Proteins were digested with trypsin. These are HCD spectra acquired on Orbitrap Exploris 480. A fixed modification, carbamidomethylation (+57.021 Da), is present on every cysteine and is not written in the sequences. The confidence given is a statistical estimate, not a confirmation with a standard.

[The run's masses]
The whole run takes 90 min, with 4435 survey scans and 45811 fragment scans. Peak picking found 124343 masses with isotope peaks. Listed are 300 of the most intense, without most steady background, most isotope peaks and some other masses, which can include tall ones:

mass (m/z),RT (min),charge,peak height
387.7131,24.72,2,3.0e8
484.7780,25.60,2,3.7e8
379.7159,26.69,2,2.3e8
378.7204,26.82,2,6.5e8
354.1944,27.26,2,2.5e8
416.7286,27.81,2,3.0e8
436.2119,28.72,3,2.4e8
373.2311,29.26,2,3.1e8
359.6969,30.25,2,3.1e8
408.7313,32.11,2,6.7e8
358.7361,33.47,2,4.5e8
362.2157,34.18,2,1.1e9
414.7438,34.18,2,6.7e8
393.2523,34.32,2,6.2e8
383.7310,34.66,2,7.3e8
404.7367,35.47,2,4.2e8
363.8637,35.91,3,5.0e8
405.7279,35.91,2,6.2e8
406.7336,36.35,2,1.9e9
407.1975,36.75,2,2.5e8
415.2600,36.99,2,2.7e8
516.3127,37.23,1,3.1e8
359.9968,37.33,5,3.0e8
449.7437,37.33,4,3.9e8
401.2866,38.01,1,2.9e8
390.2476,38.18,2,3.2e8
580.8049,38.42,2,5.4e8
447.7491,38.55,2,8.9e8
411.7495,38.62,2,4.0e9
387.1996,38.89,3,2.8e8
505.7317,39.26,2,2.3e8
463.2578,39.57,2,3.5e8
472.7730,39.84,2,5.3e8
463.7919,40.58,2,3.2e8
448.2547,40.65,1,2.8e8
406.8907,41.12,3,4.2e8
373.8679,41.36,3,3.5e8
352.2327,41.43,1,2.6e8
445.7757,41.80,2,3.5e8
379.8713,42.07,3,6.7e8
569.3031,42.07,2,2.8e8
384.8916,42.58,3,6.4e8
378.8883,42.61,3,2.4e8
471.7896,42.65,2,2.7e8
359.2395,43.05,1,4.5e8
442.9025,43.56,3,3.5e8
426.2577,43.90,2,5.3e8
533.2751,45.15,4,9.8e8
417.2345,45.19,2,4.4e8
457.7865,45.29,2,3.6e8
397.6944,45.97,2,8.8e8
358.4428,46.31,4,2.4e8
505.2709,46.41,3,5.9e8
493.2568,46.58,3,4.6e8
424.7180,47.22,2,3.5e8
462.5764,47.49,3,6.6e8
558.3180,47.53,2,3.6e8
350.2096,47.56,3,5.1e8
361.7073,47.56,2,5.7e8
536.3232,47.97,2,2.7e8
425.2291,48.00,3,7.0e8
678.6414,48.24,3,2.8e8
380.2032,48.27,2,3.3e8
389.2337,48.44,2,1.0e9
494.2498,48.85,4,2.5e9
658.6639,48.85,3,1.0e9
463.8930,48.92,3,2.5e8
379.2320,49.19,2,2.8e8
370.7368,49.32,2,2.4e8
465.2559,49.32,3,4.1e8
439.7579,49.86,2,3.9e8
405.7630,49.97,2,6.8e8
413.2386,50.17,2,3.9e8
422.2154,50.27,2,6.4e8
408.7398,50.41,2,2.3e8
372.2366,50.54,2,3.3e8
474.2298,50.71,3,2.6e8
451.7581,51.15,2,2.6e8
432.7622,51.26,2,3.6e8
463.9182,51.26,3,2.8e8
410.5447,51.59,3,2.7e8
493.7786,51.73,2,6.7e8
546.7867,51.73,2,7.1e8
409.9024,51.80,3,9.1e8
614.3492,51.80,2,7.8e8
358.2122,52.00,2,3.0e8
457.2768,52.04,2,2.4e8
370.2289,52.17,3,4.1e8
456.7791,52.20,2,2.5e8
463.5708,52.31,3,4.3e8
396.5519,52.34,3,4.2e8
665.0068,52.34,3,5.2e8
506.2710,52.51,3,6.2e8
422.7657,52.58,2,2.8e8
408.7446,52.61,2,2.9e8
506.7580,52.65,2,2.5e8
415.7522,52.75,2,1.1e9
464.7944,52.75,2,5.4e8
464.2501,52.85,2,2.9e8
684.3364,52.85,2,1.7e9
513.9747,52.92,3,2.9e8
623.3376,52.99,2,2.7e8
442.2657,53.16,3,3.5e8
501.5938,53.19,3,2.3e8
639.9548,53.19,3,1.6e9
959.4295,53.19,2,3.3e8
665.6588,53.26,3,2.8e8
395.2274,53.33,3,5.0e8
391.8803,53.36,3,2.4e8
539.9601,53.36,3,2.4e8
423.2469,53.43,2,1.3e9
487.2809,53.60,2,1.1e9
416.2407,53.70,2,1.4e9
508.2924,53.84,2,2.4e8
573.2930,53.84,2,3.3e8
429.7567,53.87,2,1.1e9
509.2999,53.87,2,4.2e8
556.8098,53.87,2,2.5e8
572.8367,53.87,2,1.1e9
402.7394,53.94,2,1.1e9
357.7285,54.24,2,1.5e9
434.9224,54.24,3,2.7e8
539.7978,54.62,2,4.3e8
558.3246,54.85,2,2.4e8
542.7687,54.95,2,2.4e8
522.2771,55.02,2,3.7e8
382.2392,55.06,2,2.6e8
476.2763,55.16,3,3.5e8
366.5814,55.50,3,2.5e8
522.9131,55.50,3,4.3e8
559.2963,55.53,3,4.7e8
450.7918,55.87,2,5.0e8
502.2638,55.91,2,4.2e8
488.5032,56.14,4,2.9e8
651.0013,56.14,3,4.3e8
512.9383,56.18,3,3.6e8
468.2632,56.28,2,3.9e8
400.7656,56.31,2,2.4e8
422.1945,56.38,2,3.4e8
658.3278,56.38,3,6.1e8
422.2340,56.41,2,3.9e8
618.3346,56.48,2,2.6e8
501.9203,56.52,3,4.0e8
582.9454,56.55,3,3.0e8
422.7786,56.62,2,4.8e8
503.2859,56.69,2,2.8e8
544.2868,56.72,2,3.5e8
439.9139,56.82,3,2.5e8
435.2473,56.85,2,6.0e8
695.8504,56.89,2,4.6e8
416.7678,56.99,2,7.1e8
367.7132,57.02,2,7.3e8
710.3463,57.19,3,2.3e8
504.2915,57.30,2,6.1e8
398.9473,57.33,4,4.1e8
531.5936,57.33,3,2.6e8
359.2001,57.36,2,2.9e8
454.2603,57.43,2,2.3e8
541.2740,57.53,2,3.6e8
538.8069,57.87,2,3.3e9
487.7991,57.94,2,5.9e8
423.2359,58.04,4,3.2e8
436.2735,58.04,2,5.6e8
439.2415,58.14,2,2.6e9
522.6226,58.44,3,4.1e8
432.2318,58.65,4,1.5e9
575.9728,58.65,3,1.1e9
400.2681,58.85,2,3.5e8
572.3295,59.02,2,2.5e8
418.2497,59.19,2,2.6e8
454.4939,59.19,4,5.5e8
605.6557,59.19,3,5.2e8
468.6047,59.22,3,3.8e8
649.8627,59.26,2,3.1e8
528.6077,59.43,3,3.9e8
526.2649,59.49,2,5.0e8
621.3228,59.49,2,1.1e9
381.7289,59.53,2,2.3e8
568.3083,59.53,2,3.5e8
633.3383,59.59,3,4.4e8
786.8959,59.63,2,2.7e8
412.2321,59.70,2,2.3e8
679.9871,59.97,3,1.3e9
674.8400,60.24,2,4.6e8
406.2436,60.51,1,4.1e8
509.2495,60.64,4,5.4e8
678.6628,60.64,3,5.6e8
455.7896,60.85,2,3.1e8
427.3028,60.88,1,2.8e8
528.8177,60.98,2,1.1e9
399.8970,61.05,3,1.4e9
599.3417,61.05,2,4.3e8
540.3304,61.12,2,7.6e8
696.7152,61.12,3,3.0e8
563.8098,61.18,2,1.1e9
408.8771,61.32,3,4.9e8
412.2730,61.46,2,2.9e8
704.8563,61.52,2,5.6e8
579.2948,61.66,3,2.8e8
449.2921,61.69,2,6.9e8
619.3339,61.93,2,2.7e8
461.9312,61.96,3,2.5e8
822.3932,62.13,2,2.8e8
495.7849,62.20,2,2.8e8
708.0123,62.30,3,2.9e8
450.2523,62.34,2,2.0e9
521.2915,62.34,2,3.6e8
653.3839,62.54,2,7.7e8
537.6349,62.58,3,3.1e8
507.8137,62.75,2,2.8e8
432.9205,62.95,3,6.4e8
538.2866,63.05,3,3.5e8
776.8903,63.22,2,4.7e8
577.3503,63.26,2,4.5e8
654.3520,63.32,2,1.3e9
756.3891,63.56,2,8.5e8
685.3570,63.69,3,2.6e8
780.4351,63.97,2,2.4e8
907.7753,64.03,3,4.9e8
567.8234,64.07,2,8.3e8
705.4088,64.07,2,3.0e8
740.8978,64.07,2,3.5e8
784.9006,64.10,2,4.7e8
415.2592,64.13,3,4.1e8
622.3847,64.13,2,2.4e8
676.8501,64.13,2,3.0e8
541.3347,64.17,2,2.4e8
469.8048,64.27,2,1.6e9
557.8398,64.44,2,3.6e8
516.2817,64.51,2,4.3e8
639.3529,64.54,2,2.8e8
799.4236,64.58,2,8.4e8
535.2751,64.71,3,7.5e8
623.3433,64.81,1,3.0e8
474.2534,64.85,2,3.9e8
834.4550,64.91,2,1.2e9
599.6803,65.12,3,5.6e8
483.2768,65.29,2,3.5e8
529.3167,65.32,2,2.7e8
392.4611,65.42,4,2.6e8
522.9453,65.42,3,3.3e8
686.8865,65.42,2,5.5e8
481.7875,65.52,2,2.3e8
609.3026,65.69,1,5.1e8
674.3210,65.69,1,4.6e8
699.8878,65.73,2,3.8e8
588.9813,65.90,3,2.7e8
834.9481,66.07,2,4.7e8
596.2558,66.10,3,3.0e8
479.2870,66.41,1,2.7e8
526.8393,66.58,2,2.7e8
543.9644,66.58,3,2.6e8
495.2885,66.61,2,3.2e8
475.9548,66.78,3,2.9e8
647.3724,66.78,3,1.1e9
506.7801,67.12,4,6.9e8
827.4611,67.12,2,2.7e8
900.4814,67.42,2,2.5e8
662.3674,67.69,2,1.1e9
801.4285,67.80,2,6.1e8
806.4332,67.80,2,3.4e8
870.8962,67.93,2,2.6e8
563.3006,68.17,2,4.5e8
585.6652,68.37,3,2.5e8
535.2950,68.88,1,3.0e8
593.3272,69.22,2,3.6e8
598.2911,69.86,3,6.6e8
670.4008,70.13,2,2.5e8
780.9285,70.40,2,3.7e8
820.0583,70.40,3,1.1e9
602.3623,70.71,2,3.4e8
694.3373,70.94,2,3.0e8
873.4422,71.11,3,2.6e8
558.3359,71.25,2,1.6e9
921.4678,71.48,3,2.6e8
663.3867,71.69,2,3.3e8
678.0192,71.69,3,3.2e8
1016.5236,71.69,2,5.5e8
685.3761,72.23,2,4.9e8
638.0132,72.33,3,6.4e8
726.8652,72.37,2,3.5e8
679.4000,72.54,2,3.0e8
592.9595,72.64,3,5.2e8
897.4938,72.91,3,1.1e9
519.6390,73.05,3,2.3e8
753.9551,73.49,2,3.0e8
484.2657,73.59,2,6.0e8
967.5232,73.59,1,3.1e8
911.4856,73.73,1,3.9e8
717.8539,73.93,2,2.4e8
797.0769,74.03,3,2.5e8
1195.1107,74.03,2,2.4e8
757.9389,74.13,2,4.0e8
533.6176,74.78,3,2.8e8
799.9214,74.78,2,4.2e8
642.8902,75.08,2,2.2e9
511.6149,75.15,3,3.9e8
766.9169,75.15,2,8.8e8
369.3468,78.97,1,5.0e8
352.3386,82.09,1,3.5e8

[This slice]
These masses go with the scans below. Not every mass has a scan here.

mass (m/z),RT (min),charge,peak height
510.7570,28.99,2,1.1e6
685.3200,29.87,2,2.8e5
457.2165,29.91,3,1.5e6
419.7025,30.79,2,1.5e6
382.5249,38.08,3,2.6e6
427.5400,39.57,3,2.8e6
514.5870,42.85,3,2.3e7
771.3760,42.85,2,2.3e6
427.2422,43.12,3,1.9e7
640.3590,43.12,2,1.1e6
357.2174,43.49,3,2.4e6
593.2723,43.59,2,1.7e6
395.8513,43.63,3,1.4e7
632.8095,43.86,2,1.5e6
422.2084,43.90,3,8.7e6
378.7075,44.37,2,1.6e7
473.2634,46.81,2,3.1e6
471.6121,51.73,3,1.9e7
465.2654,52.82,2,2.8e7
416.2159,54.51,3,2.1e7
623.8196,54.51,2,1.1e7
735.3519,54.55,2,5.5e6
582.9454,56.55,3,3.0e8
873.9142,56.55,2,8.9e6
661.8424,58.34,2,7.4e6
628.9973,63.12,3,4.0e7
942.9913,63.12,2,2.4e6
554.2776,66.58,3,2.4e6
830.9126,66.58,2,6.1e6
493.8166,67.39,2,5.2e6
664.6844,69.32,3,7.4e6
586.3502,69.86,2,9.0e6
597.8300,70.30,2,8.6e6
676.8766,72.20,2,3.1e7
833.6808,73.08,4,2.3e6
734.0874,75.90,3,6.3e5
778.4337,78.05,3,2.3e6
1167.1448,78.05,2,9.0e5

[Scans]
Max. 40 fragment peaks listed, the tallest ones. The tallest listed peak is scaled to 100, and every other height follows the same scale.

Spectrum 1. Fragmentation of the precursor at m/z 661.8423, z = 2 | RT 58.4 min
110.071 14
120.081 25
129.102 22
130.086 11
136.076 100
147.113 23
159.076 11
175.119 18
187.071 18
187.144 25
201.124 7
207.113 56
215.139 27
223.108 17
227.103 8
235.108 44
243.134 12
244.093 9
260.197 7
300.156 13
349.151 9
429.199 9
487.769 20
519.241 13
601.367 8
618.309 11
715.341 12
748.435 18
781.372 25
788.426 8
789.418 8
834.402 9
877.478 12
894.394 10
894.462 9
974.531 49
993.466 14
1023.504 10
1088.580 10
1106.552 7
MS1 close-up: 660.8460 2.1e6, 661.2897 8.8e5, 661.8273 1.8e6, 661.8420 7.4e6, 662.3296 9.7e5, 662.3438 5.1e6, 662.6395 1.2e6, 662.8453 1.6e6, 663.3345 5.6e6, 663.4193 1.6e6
Peak annotations: 147.113: y1, 260.197: y2, 601.367: y5, 748.435: y6, 877.478: y7, 974.531: y8, 487.769: y8^2, 1088.580: y9, 235.108: b2, 349.151: b3, 129.102: y1-H2O, 130.086: y1-NH3, 207.113: a2, 227.103: int PE, 715.341: int PEFNNL, 120.081: immonium F, 136.076: immonium Y
Top candidate: YANPEFNNLIK
Posterior probability: 99%
Competing matches: n/a

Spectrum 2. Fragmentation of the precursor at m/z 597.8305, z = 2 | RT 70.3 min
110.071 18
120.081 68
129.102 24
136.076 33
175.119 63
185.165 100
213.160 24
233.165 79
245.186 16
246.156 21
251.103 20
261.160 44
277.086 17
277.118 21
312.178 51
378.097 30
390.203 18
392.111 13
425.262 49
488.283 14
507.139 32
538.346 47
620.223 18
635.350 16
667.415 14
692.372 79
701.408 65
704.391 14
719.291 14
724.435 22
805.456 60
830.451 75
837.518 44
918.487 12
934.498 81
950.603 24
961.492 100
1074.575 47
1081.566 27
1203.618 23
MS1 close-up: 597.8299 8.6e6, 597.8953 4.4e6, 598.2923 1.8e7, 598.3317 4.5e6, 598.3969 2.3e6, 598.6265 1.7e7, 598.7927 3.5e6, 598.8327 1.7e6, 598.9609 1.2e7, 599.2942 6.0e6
Peak annotations: 175.119: y1, 246.156: y2, 488.283: y4, 635.350: y5, 692.372: y6, 805.456: y7, 934.498: y8, 1081.566: y9, 261.160: b2, 390.203: b3, 233.165: a2, 120.081: immonium F
Top candidate: IFELGFIEAR
Posterior probability: 99%
Competing matches: n/a
Another precursor seems to contribute: IVDDM[Oxidation]ELMEYLIHR (3+), giving 213.160: b2, 312.178: y2, 425.262: y3, 538.346: y4, 701.408: y5, 719.291: b6, 830.451: y6, 961.492: y7, 1074.575: y8, 1203.618: y9

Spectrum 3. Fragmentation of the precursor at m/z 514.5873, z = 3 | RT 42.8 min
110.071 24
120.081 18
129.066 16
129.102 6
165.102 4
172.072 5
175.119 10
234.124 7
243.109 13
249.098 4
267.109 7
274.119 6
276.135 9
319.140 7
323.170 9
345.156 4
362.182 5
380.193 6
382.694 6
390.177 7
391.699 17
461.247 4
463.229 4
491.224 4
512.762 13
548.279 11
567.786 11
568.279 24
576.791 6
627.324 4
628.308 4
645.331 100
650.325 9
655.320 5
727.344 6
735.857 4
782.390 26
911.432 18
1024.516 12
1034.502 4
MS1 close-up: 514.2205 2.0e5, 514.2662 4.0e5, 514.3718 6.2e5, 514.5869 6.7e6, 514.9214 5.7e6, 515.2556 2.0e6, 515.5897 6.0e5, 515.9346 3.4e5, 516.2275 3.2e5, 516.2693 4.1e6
Peak annotations: 175.119: y1, 461.247: y4, 548.279: y5, 645.331: y6, 323.170: y6^2, 782.390: y7, 391.699: y7^2, 911.432: y8, 1024.516: y9, 512.762: y9^2, 576.791: y10^2, 650.325: y11^2, 735.857: y13^2, 129.066: b2, 243.109: b3, 390.177: b4, 627.324: y6-H2O, 628.308: y6-NH3, 382.694: y7-H2O^2, 567.786: y10-H2O^2, 568.279: y10-NH3^2, 727.344: y13-NH3^2, 362.182: a4, 172.072: int GN, 249.098: int EH-H2O, 267.109: int EH, 276.135: int FQ, 319.140: int GNF, 380.193: int LEH, 110.071: immonium H, 120.081: immonium F
Top candidate: AGNFQLEHPSQSAR
Posterior probability: 99%
Competing matches: n/a

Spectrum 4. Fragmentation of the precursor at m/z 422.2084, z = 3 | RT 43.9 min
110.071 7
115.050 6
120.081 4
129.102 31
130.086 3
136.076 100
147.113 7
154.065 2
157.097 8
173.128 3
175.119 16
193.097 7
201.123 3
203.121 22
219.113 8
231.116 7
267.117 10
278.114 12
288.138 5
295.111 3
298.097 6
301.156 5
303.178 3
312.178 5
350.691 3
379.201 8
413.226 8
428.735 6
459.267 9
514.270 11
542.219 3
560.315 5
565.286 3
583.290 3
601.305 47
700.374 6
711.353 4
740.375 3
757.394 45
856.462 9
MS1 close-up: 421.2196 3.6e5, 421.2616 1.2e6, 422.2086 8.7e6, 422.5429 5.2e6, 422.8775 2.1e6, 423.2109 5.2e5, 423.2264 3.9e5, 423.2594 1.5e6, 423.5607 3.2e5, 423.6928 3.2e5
Peak annotations: 175.119: y1, 312.178: y2, 413.226: y3, 514.270: y4, 601.305: y5, 301.156: y5^2, 700.374: y6, 350.691: y6^2, 757.394: y7, 379.201: y7^2, 856.462: y8, 428.735: y8^2, 115.050: b2, 278.114: b3, 583.290: y5-H2O, 740.375: y7-NH3, 129.102: int VG-CO, 157.097: int VG, 203.121: int MV-CO, 231.116: int MV, 267.117: int YM-CO, 288.138: int MVG, 295.111: int YM, 110.071: immonium H, 136.076: immonium Y
Top candidate: GGYMVGVSTTHR
Posterior probability: 99%
Competing matches: n/a

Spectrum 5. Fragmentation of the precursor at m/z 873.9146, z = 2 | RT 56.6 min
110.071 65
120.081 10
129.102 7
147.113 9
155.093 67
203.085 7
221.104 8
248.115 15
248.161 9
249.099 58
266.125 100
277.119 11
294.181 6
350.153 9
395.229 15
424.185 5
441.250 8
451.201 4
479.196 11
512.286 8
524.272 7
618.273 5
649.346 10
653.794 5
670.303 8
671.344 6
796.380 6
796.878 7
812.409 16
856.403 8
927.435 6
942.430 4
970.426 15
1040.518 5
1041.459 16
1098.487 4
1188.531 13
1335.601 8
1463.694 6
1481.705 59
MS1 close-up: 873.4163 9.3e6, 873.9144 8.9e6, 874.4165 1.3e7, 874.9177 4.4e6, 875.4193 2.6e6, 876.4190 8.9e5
Peak annotations: 147.113: y1, 294.181: y2, 441.250: y3, 512.286: y4, 649.346: y5, 812.409: y6, 927.435: y7, 1040.518: y8, 1481.705: y13, 266.125: b2, 1098.487: b10, 618.273: b11^2, 653.794: b12^2, 129.102: y1-H2O, 1463.694: y13-H2O, 796.380: y14-H2O^2, 796.878: y14-NH3^2, 248.115: b2-H2O, 249.099: b2-NH3, 110.071: immonium H, 120.081: immonium F
Top candidate: HQPGTGEIDYHAFFK
Posterior probability: 99%
Competing matches: n/a

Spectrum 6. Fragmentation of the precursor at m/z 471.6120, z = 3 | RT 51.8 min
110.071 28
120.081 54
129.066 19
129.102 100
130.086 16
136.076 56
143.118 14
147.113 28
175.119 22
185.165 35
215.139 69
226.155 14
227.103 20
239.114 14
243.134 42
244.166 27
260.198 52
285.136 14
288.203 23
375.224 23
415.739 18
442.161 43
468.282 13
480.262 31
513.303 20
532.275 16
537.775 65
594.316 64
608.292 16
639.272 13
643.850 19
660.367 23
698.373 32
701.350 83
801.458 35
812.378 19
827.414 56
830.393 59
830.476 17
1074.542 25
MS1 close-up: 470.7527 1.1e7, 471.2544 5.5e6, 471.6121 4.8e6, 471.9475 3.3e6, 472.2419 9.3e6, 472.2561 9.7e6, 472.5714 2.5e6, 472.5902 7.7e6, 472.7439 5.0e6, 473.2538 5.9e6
Peak annotations: 147.113: y1, 801.458: y8, 513.303: b5, 129.102: y1-H2O, 130.086: y1-NH3
Top candidate: KGVDIVGAVVRGDK
Posterior probability: 60%
Competing matches: something unlisted 40%

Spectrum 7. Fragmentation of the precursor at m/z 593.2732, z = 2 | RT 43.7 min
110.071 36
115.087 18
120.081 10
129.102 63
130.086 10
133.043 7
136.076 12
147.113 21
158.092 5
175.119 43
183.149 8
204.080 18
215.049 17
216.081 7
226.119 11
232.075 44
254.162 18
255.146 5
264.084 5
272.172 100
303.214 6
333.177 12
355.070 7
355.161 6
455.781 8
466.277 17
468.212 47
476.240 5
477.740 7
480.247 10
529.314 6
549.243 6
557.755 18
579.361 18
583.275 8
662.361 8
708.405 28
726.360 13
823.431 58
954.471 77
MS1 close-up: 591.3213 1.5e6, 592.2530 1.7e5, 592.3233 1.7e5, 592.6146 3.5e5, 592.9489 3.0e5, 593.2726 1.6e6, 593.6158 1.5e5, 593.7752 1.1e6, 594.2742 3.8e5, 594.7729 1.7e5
Peak annotations: 175.119: y1, 303.214: y2, 466.277: y3, 579.361: y4, 708.405: y5, 823.431: y6, 954.471: y7, 477.740: y7^2, 557.755: y8^2, 232.075: b2, 158.092: y1-NH3, 549.243: y8-NH3^2, 204.080: a2, 133.043: immonium C(cam), 136.076: immonium Y
Top candidate: ACMDEIYKR
Posterior probability: 99%
Competing matches: n/a

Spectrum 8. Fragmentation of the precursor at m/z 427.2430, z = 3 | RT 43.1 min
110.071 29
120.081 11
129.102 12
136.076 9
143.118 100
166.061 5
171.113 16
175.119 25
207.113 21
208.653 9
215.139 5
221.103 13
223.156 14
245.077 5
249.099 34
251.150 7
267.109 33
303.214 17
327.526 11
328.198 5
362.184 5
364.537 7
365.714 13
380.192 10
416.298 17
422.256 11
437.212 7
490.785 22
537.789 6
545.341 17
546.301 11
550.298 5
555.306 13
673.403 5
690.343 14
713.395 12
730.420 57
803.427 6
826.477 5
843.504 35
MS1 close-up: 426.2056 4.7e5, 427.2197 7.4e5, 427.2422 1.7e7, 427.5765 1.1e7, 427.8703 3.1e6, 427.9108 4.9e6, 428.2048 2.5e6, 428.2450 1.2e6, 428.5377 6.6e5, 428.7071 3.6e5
Peak annotations: 175.119: y1, 303.214: y2, 416.298: y3, 208.653: y3^2, 545.341: y4, 673.403: y5, 730.420: y6, 365.714: y6^2, 843.504: y7, 422.256: y7^2, 490.785: y8^2, 327.526: y8^3, 555.306: y9^2, 171.113: b2, 437.212: b4, 550.298: b5, 328.198: y5-H2O^2, 713.395: y6-NH3, 826.477: y7-NH3, 546.301: y9-H2O^2, 143.118: a2, 223.156: int HI-CO, 249.099: int EH-H2O, 251.150: int HI, 267.109: int EH, 362.184: int IEH-H2O, 380.192: int IEH, 110.071: immonium H
Top candidate: GIEHIGQELKR
Posterior probability: 99%
Competing matches: n/a

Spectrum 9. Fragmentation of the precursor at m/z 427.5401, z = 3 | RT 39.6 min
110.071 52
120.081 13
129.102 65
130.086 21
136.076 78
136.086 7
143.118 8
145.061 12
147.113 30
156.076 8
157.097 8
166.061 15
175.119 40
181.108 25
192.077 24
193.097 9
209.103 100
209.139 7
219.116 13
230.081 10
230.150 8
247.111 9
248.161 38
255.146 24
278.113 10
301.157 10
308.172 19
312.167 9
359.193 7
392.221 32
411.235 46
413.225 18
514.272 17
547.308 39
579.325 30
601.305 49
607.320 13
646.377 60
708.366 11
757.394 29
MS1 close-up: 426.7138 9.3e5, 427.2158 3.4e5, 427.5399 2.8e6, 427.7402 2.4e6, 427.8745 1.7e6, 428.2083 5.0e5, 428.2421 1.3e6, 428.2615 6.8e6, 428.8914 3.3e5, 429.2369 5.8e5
Relative to scan 4, this peptide measures about 16.00 Da heavier. Recurring here: that scan's b3, y1, y3, y4, y5, y5^2 and y7.
Peak annotations: 175.119: y1, 413.225: y3, 514.272: y4, 601.305: y5, 301.157: y5^2, 757.394: y7, 278.113: b3, 110.071: immonium H, 136.076: immonium Y
Top candidate: GGYM[Oxidation]VGVSTTHR
Posterior probability: 99%
Competing matches: n/a

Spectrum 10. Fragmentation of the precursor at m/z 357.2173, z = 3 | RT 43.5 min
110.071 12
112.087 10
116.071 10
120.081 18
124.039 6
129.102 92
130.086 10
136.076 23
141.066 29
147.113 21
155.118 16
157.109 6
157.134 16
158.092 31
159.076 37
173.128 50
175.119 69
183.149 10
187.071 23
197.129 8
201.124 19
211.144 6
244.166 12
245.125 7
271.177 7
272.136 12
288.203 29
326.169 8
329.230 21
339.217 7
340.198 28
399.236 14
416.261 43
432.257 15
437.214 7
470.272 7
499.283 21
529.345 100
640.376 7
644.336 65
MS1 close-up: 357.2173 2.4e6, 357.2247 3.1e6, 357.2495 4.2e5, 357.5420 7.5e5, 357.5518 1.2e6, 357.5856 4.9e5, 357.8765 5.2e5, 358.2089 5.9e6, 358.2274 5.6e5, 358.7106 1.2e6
Peak annotations: 175.119: y1, 432.257: y4, 644.336: y6, 157.109: y1-H2O, 158.092: y1-NH3, 470.272: y9-NH3^2, 157.134: a2, 112.087: immonium R-NH3
Top candidate: IALKPDSAVR
Posterior probability: 90%
Competing matches: n/a

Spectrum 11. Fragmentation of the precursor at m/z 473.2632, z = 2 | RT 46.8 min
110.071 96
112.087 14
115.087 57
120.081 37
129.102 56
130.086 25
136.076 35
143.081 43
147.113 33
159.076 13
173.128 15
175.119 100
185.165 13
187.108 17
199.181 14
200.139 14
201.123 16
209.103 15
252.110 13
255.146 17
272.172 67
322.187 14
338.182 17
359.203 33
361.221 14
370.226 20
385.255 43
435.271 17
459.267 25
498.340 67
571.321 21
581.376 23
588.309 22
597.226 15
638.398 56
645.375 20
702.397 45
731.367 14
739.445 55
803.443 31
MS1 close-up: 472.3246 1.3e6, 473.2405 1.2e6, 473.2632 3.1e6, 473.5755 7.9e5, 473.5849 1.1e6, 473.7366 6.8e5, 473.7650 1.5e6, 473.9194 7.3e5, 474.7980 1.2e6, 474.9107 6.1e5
Peak annotations: 175.119: y1, 272.172: y2, 385.255: y3, 498.340: y4, 645.375: y5, 702.397: y6, 803.443: y7, 143.081: b2, 255.146: y2-NH3, 581.376: y5-CH4SO, 638.398: y6-CH4SO, 739.445: y7-CH4SO, 115.087: a2, 112.087: immonium R-NH3
Top candidate: AATGM[Oxidation]ILPR
Posterior probability: 99%
Competing matches: n/a

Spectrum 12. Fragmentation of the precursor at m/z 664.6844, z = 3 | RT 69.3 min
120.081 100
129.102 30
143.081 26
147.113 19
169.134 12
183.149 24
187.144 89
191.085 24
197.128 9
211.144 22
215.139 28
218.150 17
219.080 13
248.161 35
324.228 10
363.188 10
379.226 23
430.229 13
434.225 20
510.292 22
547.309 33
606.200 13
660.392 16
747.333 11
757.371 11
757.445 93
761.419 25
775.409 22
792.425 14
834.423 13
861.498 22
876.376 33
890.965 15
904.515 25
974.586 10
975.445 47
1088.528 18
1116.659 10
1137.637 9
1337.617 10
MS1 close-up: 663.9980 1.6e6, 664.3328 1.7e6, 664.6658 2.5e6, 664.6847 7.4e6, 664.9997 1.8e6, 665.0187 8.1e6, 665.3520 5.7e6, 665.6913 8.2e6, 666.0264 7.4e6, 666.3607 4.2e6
Peak annotations: 147.113: y1, 248.161: y2, 363.188: y3, 434.225: y4, 547.309: y5, 660.392: y6, 757.445: y7, 379.226: y7^2, 904.515: y8, 1116.659: y10, 219.080: b2, 747.333: b7, 876.376: b8, 975.445: b9, 1088.528: b10, 129.102: y1-H2O, 191.085: a2, 183.149: int PI-CO, 211.144: int PI, 324.228: int PII, 510.292: int PIIAD, 120.081: immonium F
Top candidate: SMEGDKVEVIFPIIADTK
Posterior probability: 99%
Competing matches: n/a

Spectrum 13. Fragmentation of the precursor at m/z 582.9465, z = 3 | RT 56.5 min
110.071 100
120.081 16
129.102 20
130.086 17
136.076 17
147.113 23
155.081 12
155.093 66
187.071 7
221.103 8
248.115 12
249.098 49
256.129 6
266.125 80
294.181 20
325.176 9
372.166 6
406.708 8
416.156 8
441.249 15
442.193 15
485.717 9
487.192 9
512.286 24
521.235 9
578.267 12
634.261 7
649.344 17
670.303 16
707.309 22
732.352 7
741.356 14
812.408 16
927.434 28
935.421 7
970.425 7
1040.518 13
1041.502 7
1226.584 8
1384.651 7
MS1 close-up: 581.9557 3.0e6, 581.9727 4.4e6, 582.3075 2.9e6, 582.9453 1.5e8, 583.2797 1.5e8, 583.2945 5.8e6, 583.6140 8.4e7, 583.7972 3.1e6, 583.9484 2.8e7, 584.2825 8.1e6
Same neutral mass as scan 5, at another charge and at about the same time. The peaks in common include scan 5's y1, y2, y3, y4, y5, y6, y7 and y8.
Peak annotations: 147.113: y1, 294.181: y2, 441.249: y3, 512.286: y4, 649.344: y5, 325.176: y5^2, 812.408: y6, 406.708: y6^2, 927.434: y7, 1040.518: y8, 1226.584: y10, 1384.651: y12, 741.356: y13^2, 266.125: b2, 578.267: b6, 707.309: b7, 935.421: b9, 129.102: y1-H2O, 130.086: y1-NH3, 732.352: y13-H2O^2, 248.115: b2-H2O, 249.098: b2-NH3, 155.081: int PG, 187.071: int GE, 256.129: int PGT, 372.166: int YHA, 416.156: int DYH, 442.193: int PGTGE, 487.192: int DYHA, 110.071: immonium H, 120.081: immonium F, 136.076: immonium Y
Top candidate: HQPGTGEIDYHAFFK
Posterior probability: 99%
Competing matches: n/a

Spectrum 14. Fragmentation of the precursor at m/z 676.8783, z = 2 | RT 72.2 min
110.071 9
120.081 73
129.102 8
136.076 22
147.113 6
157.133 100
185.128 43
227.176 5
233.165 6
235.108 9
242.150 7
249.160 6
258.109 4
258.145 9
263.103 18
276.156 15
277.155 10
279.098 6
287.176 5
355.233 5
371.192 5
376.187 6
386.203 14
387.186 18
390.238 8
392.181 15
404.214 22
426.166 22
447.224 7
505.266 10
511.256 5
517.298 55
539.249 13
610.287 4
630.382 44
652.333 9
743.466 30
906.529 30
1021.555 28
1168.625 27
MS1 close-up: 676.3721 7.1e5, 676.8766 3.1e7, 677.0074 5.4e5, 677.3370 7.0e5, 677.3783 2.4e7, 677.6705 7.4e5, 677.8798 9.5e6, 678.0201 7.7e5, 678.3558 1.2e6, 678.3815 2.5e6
Peak annotations: 147.113: y1, 276.156: y2, 404.214: y3, 517.298: y4, 630.382: y5, 743.466: y6, 906.529: y7, 1021.555: y8, 1168.625: y9, 185.128: b2, 447.224: b4, 610.287: b5, 129.102: y1-H2O, 258.145: y2-H2O, 386.203: y3-H2O, 387.186: y3-NH3, 157.133: a2, 227.176: int LI, 235.108: int FD-CO, 242.150: int LQ, 249.160: int YL-CO, 258.109: int QE, 263.103: int FD, 277.155: int YL, 279.098: int DY, 355.233: int ILQ, 371.192: int LQE, 376.187: int LFD, 390.238: int YLI, 392.181: int DYL, 426.166: int FDY, 505.266: int DYLI, 539.249: int LFDY, 120.081: immonium F, 136.076: immonium Y
Top candidate: ALFDYLILQEK
Posterior probability: 99%
Competing matches: n/a

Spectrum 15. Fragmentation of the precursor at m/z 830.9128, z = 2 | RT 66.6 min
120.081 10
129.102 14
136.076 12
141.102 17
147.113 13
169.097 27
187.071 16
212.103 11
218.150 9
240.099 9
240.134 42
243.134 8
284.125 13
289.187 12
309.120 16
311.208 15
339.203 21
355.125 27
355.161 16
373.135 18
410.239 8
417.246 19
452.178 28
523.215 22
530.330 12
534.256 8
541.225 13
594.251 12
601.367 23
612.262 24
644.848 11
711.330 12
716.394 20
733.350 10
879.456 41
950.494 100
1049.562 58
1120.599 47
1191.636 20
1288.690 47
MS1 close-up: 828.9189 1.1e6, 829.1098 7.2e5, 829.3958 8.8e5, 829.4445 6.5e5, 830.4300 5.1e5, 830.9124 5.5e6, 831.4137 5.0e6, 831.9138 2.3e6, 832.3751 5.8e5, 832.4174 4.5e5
Peak annotations: 147.113: y1, 218.150: y2, 289.187: y3, 417.246: y4, 530.330: y5, 601.367: y6, 716.394: y7, 879.456: y8, 950.494: y9, 1049.562: y10, 1120.599: y11, 1191.636: y12, 1288.690: y13, 644.848: y13^2, 187.071: b2, 373.135: b4, 541.225: b6, 612.262: b7, 711.330: b8, 129.102: y1-H2O, 240.099: b3-H2O, 355.125: b4-H2O, 452.178: b5-H2O, 523.215: b6-H2O, 594.251: b7-H2O, 141.102: int PA-CO, 169.097: int PA, 240.134: int PAA, 284.125: int ADP, 339.203: int PAAV, 355.161: int ADPA, 410.239: int PAAVA, 136.076: immonium Y
Top candidate: EGADPAAVAYDALQAAK
Posterior probability: 99%
Competing matches: n/a

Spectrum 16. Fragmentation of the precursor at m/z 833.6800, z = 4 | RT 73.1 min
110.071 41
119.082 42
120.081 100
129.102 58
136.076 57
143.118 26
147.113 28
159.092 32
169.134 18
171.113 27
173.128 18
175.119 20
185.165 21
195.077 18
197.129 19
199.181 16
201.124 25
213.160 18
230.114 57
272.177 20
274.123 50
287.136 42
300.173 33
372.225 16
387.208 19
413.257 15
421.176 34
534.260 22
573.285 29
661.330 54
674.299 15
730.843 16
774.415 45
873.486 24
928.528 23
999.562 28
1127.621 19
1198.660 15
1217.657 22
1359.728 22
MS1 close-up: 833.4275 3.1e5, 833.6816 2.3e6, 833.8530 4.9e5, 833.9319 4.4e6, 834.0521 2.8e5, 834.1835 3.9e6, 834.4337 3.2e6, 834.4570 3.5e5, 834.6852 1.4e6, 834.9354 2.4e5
Peak annotations: 147.113: y1, 661.330: y6, 774.415: y7, 873.486: y8, 1217.657: y12, 1359.728: y14, 230.114: b2, 287.136: b3, 129.102: y1-H2O, 201.124: y2-NH3, 387.208: y3-NH3, 143.118: int GI-CO, 171.113: int GI, 185.165: int LV-CO, 213.160: int LV, 110.071: immonium H, 120.081: immonium F, 159.092: immonium W
Top candidate: TQGIFPTPESHDLDAHLIAAGSSLVLGEAWAK
Posterior probability: 90%
Competing matches: n/a

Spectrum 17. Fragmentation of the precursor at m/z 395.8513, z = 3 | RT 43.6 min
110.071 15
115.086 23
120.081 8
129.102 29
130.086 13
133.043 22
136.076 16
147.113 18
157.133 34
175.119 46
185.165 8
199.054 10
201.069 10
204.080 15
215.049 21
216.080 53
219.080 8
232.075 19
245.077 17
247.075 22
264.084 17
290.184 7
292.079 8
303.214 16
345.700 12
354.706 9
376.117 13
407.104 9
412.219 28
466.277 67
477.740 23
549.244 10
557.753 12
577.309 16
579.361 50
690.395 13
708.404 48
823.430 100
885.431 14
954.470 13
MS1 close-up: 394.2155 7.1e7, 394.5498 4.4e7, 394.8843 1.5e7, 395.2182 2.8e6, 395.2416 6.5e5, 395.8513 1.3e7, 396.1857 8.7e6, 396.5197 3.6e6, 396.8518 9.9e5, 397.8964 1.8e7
Same neutral mass as scan 7, at another charge and at about the same time. Recurring here: scan 7's y2, y3, y4, y5, y6, y7, y7^2 and y8^2.
Peak annotations: 175.119: y1, 303.214: y2, 466.277: y3, 579.361: y4, 290.184: y4^2, 708.404: y5, 354.706: y5^2, 823.430: y6, 412.219: y6^2, 954.470: y7, 477.740: y7^2, 557.753: y8^2, 232.075: b2, 690.395: y5-H2O, 345.700: y5-H2O^2, 549.244: y8-NH3^2, 204.080: a2, 219.080: int MD-CO, 245.077: int DE, 247.075: int MD, 264.084: int CM-CO, 292.079: int CM, 376.117: int MDE, 407.104: int CMD, 133.043: immonium C(cam), 136.076: immonium Y
Top candidate: ACMDEIYKR
Posterior probability: 99%
Competing matches: n/a

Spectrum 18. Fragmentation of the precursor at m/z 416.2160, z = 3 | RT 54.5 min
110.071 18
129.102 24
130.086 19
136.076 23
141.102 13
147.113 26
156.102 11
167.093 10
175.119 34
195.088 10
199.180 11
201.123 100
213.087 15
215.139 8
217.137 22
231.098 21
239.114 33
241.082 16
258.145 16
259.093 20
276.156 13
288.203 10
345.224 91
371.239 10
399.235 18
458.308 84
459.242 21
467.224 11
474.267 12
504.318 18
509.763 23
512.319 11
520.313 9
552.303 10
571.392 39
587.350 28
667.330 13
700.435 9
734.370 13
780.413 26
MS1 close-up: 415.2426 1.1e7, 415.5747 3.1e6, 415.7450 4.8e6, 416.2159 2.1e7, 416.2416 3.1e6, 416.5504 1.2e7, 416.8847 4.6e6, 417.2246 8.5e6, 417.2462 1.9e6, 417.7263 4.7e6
Peak annotations: 147.113: y1, 276.156: y2, 552.303: y4, 667.330: y5, 780.413: y6, 459.242: y7^2, 509.763: y8^2, 467.224: b4, 129.102: y1-H2O, 130.086: y1-NH3, 258.145: y2-H2O, 201.123: a2, 110.071: immonium H, 136.076: immonium Y
Top candidate: DITHIDYLEK
Posterior probability: 99%
Competing matches: n/a

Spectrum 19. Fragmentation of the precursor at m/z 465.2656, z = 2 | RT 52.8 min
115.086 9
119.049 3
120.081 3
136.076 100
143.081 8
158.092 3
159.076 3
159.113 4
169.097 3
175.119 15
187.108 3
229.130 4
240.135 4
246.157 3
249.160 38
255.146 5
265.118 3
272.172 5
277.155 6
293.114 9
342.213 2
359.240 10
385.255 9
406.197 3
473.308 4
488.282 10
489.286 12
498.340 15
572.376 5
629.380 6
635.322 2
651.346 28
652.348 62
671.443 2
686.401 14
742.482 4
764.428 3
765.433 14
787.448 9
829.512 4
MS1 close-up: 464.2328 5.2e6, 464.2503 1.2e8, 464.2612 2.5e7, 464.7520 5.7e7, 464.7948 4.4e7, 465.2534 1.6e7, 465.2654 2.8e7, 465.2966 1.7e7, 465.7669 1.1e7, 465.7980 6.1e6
Against scan 11, the neutral mass is about 16.00 Da lighter. Shared peaks include scan 11's b2, y1, y2, y3 and y4. Moved by the same mass: that scan's y5 to 629.380, y6 to 686.401, y7 to 787.448.
Peak annotations: 175.119: y1, 272.172: y2, 385.255: y3, 498.340: y4, 629.380: y5, 686.401: y6, 787.448: y7, 143.081: b2, 158.092: y1-NH3, 255.146: y2-NH3, 115.086: a2
Top candidate: AATGMILPR
Posterior probability: 99%
Competing matches: n/a
Another precursor seems to contribute: VSAVVGGLVK (2+), giving 187.108: b2, 473.308: y5, 572.376: y6, 671.443: y7, 742.482: y8, 829.512: y9

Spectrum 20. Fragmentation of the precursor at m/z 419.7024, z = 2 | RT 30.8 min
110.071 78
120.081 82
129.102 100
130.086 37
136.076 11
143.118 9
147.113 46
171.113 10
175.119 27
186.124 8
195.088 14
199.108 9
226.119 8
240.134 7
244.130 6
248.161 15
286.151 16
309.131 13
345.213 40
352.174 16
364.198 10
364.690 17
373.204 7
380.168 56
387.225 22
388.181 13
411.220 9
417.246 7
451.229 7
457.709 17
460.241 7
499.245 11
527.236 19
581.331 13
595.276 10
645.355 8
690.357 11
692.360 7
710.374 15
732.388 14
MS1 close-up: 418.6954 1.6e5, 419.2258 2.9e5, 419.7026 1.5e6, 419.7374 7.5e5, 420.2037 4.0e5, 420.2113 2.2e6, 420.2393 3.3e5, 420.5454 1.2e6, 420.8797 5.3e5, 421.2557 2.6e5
Peak annotations: none
Top candidate: no confident match
Some peaks fit a peptide that may have been co-isolated: HGGGAFSGKDPTK (3+), giving 147.113: y1, 195.088: b2, 248.161: y2, 309.131: b4, 345.213: y3, 380.168: b5, 460.241: y4, 527.236: b6, 645.355: y6, 732.388: y7

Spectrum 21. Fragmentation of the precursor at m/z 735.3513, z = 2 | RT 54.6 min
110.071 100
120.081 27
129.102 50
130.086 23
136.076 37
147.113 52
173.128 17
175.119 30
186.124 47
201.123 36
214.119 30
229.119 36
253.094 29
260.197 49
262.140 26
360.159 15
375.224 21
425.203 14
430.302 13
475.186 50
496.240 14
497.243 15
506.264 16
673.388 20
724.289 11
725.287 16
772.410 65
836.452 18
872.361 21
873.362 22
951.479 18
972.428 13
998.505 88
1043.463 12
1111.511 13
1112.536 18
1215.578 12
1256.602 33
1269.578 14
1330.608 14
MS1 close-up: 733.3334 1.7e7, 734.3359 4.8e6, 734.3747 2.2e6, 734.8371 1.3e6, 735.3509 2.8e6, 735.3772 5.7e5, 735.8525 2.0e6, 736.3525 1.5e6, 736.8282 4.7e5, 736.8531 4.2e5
Peak annotations: 147.113: y1, 260.197: y2, 430.302: y4, 673.388: y7, 836.452: y8, 951.479: y9, 1111.511: y10, 1269.578: y12, 201.123: b2, 129.102: y1-H2O, 130.086: y1-NH3, 173.128: a2, 136.076: immonium Y
Top candidate: VTGTCDYGADLGIK
Posterior probability: 99%
Competing matches: n/a

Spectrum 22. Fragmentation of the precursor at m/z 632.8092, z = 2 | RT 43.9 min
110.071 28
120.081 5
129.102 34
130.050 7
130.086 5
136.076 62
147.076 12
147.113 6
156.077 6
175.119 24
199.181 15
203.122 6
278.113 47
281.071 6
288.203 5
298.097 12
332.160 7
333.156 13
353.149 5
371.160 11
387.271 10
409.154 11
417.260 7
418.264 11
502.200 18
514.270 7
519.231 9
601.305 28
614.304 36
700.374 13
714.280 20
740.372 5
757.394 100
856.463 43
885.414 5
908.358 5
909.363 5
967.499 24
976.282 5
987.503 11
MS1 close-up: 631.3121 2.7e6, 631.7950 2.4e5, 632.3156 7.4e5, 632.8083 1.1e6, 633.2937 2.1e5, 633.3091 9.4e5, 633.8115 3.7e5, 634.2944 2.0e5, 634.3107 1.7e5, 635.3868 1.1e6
The same neutral mass as scan 4, at another charge and at about the same time. The peaks in common include that scan's b3, y1, y4, y5, y6, y7 and y8.
Peak annotations: 175.119: y1, 514.270: y4, 601.305: y5, 700.374: y6, 757.394: y7, 856.463: y8, 987.503: y9, 278.113: b3, 409.154: b4, 740.372: y7-NH3, 110.071: immonium H, 136.076: immonium Y
Top candidate: GGYMVGVSTTHR
Posterior probability: 99%
Competing matches: n/a

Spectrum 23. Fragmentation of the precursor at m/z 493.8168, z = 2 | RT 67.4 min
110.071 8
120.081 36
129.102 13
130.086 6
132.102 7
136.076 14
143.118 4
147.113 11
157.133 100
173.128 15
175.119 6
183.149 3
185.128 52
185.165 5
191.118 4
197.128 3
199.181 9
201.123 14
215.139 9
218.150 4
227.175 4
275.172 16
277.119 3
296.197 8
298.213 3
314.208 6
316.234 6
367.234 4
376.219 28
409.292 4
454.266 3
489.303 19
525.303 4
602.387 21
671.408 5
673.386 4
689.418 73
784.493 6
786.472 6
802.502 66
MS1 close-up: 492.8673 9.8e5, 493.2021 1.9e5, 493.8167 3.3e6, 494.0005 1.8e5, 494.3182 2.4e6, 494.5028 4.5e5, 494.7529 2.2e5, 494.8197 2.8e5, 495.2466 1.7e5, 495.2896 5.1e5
Peak annotations: 147.113: y1, 218.150: y2, 275.172: y3, 376.219: y4, 489.303: y5, 602.387: y6, 689.418: y7, 802.502: y8, 185.128: b2, 298.213: b3, 129.102: y1-H2O, 130.086: y1-NH3, 201.123: y2-NH3, 671.408: y7-H2O, 784.493: y8-H2O, 367.234: b4-H2O, 157.133: a2, 197.128: int LT-H2O, 199.181: int LL-CO, 215.139: int LT, 227.175: int LL, 296.197: int LLS-H2O, 314.208: int LLS
Top candidate: ALLSLLTGAK
Posterior probability: 99%
Competing matches: n/a

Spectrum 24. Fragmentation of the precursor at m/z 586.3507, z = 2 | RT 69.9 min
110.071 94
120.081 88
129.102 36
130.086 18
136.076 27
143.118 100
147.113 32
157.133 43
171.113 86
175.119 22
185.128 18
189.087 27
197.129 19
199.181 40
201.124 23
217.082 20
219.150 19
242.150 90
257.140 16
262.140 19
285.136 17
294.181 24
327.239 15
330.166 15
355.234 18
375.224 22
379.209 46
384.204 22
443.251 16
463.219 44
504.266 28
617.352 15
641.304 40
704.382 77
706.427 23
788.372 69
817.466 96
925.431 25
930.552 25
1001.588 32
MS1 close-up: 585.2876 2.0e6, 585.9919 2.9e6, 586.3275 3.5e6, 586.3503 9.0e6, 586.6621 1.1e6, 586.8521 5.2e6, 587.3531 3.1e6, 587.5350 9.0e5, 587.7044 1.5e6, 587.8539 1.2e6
Peak annotations: 147.113: y1, 262.140: y2, 375.224: y3, 504.266: y4, 617.352: y5, 704.382: y6, 817.466: y7, 930.552: y8, 1001.588: y9, 171.113: b2, 242.150: b3, 355.234: b4, 129.102: y1-H2O, 130.086: y1-NH3, 143.118: a2, 327.239: a4, 157.133: int LA-CO, 185.128: int LA, 201.124: int LS, 330.166: int SIE, 443.251: int LSIE
Top candidate: GLAILSIELDK
Posterior probability: 99%
Competing matches: n/a

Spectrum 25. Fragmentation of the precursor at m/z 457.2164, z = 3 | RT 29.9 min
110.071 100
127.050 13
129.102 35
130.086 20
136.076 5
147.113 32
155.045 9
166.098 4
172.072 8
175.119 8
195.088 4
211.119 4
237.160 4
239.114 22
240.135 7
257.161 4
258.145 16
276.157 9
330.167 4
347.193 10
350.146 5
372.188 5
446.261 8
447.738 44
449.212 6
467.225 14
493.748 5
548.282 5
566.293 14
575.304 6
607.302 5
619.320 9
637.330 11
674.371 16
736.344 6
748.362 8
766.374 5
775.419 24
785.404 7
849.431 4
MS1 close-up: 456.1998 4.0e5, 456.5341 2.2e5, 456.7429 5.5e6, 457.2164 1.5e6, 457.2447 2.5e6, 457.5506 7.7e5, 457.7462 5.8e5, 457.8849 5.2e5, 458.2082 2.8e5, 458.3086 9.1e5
Peak annotations: 147.113: y1, 607.302: y6, 736.344: y7, 849.431: y8, 493.748: y9^2, 172.072: b2, 129.102: y1-H2O, 130.086: y1-NH3, 257.161: y2-H2O, 258.145: y2-NH3, 155.045: b2-NH3, 330.167: int IES, 350.146: int PDH, 110.071: immonium H
Top candidate: GNPDHIESSSAQK
Posterior probability: 99%
Competing matches: n/a
Another precursor seems to contribute: HTVEVAEK (2+), giving 239.114: b2, 276.157: y2, 347.193: y3, 446.261: y4, 467.225: b4, 566.293: b5, 575.304: y5, 637.330: b6, 674.371: y6, 766.374: b7, 775.419: y7

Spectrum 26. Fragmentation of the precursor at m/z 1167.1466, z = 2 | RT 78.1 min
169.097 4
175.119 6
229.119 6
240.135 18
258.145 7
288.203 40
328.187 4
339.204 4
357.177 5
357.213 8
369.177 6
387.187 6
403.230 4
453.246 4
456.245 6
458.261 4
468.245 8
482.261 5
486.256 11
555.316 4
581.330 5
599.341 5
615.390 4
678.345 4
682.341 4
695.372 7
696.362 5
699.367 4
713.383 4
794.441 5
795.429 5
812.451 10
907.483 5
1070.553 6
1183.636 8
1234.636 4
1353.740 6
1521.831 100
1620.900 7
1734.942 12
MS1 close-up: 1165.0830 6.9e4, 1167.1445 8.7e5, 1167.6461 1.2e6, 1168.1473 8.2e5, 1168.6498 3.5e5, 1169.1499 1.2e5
Peak annotations: 175.119: y1, 288.203: y2, 403.230: y3, 907.483: y7, 1070.553: y8, 1183.636: y9, 1353.740: y11, 1521.831: y13, 1620.900: y14, 1734.942: y15, 258.145: b3, 357.213: b4, 486.256: b5, 599.341: b6, 713.383: b7, 812.451: b8, 240.135: b3-H2O, 339.204: b4-H2O, 468.245: b5-H2O, 581.330: b6-H2O, 695.372: b7-H2O, 696.362: b7-NH3, 794.441: b8-H2O, 795.429: b8-NH3, 458.261: a5, 169.097: int PA, 229.119: int VE, 328.187: int VVE, 357.177: int EIN, 456.245: int VEIN
Top candidate: GTVVEINVPAGILYYEIVDIR
Posterior probability: 99%
Competing matches: n/a

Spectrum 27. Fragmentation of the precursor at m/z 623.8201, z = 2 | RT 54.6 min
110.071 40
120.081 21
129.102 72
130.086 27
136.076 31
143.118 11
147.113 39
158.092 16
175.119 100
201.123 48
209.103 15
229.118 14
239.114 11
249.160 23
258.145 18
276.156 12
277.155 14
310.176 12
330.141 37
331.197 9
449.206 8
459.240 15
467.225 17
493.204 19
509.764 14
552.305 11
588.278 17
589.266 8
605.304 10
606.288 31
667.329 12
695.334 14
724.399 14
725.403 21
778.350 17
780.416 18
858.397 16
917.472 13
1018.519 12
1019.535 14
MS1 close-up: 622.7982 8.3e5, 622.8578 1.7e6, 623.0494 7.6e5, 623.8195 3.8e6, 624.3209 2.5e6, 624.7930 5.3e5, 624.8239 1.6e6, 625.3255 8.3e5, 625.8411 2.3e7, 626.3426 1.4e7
Same neutral mass as scan 18, in a different charge state and at about the same time. Shared peaks include scan 18's b4, y1, y2, y4, y5, y6, y7^2 and y8^2.
Peak annotations: 147.113: y1, 276.156: y2, 552.305: y4, 667.329: y5, 780.416: y6, 917.472: y7, 459.240: y7^2, 1018.519: y8, 509.764: y8^2, 229.118: b2, 467.225: b4, 695.334: b6, 858.397: b7, 129.102: y1-H2O, 130.086: y1-NH3, 258.145: y2-H2O, 201.123: a2, 239.114: int TH, 249.160: int YL-CO, 277.155: int YL, 110.071: immonium H, 136.076: immonium Y
Top candidate: DITHIDYLEK
Posterior probability: 99%
Competing matches: n/a

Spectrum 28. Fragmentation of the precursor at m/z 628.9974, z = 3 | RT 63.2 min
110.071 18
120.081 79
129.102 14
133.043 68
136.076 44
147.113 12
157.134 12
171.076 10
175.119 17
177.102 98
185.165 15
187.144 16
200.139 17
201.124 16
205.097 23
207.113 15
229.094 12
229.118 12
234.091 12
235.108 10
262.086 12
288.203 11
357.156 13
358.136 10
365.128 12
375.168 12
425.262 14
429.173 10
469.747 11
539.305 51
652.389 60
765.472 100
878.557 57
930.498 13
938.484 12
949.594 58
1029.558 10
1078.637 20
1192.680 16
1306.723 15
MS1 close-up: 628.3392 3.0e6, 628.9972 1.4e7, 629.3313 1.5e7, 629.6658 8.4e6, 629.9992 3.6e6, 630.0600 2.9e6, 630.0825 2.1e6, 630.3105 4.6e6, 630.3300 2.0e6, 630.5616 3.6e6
Peak annotations: 175.119: y1, 288.203: y2, 425.262: y3, 539.305: y4, 652.389: y5, 765.472: y6, 878.557: y7, 949.594: y8, 1078.637: y9, 1192.680: y10, 1306.723: y11, 205.097: b2, 365.128: b3, 177.102: a2, 229.094: int NN, 234.091: int CT-CO, 262.086: int CT, 357.156: int CTL-H2O, 358.136: int NNE, 375.168: int CTL, 429.173: int NNEA, 110.071: immonium H, 120.081: immonium F, 133.043: immonium C(cam)
Top candidate: GFCTLNNEAILINHLR
Posterior probability: 99%
Competing matches: n/a

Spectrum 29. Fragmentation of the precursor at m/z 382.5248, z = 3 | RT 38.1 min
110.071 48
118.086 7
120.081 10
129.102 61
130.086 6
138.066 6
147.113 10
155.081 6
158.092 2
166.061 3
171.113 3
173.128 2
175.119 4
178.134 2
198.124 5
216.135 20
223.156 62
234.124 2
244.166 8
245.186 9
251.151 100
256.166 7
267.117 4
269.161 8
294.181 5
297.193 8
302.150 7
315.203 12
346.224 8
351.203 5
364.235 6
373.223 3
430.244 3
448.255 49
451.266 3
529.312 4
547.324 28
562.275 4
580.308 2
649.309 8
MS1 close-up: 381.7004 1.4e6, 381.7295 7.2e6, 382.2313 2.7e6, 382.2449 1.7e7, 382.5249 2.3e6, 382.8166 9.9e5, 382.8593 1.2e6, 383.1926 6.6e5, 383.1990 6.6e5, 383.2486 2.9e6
Peak annotations: none
Top candidate: none found

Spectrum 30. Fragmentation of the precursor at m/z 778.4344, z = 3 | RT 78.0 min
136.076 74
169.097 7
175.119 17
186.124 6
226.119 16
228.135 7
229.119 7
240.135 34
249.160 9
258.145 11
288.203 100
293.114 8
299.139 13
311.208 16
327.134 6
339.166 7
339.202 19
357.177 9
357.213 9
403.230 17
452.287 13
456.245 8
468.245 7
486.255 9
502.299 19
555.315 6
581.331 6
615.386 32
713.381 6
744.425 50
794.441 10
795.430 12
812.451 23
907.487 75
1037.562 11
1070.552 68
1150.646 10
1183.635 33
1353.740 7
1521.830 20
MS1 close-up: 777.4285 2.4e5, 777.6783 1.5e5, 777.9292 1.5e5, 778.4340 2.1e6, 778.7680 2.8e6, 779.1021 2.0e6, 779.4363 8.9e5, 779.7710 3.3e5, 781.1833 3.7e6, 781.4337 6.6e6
The same neutral mass as scan 26, at another charge and at about the same time. Shared peaks include scan 26's y1, y2, y3, y7, y8, y9, y11 and y13.
Peak annotations: 175.119: y1, 288.203: y2, 403.230: y3, 502.299: y4, 615.386: y5, 744.425: y6, 907.487: y7, 1070.552: y8, 1183.635: y9, 1353.740: y11, 1521.830: y13, 258.145: b3, 357.213: b4, 486.255: b5, 713.381: b7, 812.451: b8, 1037.562: b11, 1150.646: b12, 240.135: b3-H2O, 339.202: b4-H2O, 468.245: b5-H2O, 581.331: b6-H2O, 794.441: b8-H2O, 795.430: b8-NH3, 169.097: int PA, 226.119: int PAG, 228.135: int IN, 229.119: int VE, 293.114: int YE, 299.139: int YY-CO, 327.134: int YY, 339.166: int EIN-H2O, 357.177: int EIN, 452.287: int PAGIL, 456.245: int VEIN, 136.076: immonium Y
Top candidate: GTVVEINVPAGILYYEIVDIR
Posterior probability: 90%
Competing matches: n/a

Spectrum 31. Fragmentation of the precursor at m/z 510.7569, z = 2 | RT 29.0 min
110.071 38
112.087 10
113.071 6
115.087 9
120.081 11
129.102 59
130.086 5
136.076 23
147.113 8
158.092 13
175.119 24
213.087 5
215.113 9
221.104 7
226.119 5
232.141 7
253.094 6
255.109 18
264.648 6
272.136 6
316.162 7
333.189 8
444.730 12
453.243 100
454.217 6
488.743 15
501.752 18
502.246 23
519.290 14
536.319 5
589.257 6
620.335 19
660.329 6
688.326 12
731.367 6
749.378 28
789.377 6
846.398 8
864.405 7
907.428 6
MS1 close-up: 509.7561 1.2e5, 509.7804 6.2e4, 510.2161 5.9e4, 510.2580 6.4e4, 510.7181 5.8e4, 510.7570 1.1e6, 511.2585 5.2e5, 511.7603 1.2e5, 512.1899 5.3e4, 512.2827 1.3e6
Peak annotations: 175.119: y1, 232.141: y2, 333.189: y3, 519.290: y5, 620.335: y6, 749.378: y7, 453.243: y8^2, 272.136: b2, 589.257: b5, 688.326: b6, 789.377: b7, 846.398: b8, 158.092: y1-NH3, 215.113: y2-NH3, 316.162: y3-NH3, 731.367: y7-H2O, 444.730: y8-NH3^2, 255.109: b2-NH3, 660.329: a6, 501.752: parent-H2O^2, 502.246: parent-NH3^2, 112.087: immonium R-NH3
Top candidate: DRETSVTGR
Posterior probability: 99%
Competing matches: n/a

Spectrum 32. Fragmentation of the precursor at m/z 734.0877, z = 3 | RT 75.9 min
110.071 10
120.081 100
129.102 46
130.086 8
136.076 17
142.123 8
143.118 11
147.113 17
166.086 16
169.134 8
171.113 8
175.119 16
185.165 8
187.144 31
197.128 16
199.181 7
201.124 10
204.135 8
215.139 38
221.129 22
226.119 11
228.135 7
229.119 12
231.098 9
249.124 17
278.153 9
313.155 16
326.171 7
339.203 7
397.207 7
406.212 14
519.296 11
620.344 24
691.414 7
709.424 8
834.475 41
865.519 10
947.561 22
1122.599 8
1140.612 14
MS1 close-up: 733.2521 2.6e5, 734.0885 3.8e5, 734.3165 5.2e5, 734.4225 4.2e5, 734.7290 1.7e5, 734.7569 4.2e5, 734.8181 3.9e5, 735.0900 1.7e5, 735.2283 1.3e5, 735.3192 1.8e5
Peak annotations: 147.113: y1, 278.153: y2, 406.212: y4, 519.296: y5, 620.344: y6, 834.475: y8, 947.561: y9, 709.424: b6, 865.519: b8, 1140.612: b11, 129.102: y1-H2O, 130.086: y1-NH3, 691.414: b6-H2O, 1122.599: b11-H2O, 215.139: a2, 339.203: int PQI
Top candidate: EIKPQIVGMSGLLTLTLGAMK
Posterior probability: 99%
Competing matches: n/a

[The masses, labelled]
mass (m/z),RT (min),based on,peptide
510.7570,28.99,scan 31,DRETSVTGR
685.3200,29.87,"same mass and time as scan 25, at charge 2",GNPDHIESSSAQK
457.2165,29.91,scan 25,GNPDHIESSSAQK
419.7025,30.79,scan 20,unlabelled
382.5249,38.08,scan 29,unlabelled
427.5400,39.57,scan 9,GGYM[Oxidation]VGVSTTHR
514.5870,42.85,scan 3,AGNFQLEHPSQSAR
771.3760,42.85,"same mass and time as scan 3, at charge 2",AGNFQLEHPSQSAR
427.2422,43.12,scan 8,GIEHIGQELKR
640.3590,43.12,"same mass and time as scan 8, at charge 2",GIEHIGQELKR
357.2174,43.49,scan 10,IALKPDSAVR
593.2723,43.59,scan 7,ACMDEIYKR
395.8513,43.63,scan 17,ACMDEIYKR
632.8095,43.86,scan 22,GGYMVGVSTTHR
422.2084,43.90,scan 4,GGYMVGVSTTHR
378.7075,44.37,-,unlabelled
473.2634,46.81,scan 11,AATGM[Oxidation]ILPR
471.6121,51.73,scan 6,KGVDIVGAVVRGDK (uncertain)
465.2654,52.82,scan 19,AATGMILPR
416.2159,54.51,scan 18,DITHIDYLEK
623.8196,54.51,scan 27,DITHIDYLEK
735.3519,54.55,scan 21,VTGTCDYGADLGIK
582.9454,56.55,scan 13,HQPGTGEIDYHAFFK
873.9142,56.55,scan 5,HQPGTGEIDYHAFFK
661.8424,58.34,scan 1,YANPEFNNLIK
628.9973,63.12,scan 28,GFCTLNNEAILINHLR
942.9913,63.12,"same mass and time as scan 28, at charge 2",GFCTLNNEAILINHLR
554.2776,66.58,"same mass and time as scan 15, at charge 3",EGADPAAVAYDALQAAK
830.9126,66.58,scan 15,EGADPAAVAYDALQAAK
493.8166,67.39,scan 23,ALLSLLTGAK
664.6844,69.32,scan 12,SMEGDKVEVIFPIIADTK
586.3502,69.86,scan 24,GLAILSIELDK
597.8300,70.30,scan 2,IFELGFIEAR
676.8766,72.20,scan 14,ALFDYLILQEK
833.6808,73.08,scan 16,TQGIFPTPESHDLDAHLIAAGSSLVLGEAWAK
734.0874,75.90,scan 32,EIKPQIVGMSGLLTLTLGAMK
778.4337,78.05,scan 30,GTVVEINVPAGILYYEIVDIR
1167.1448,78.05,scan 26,GTVVEINVPAGILYYEIVDIR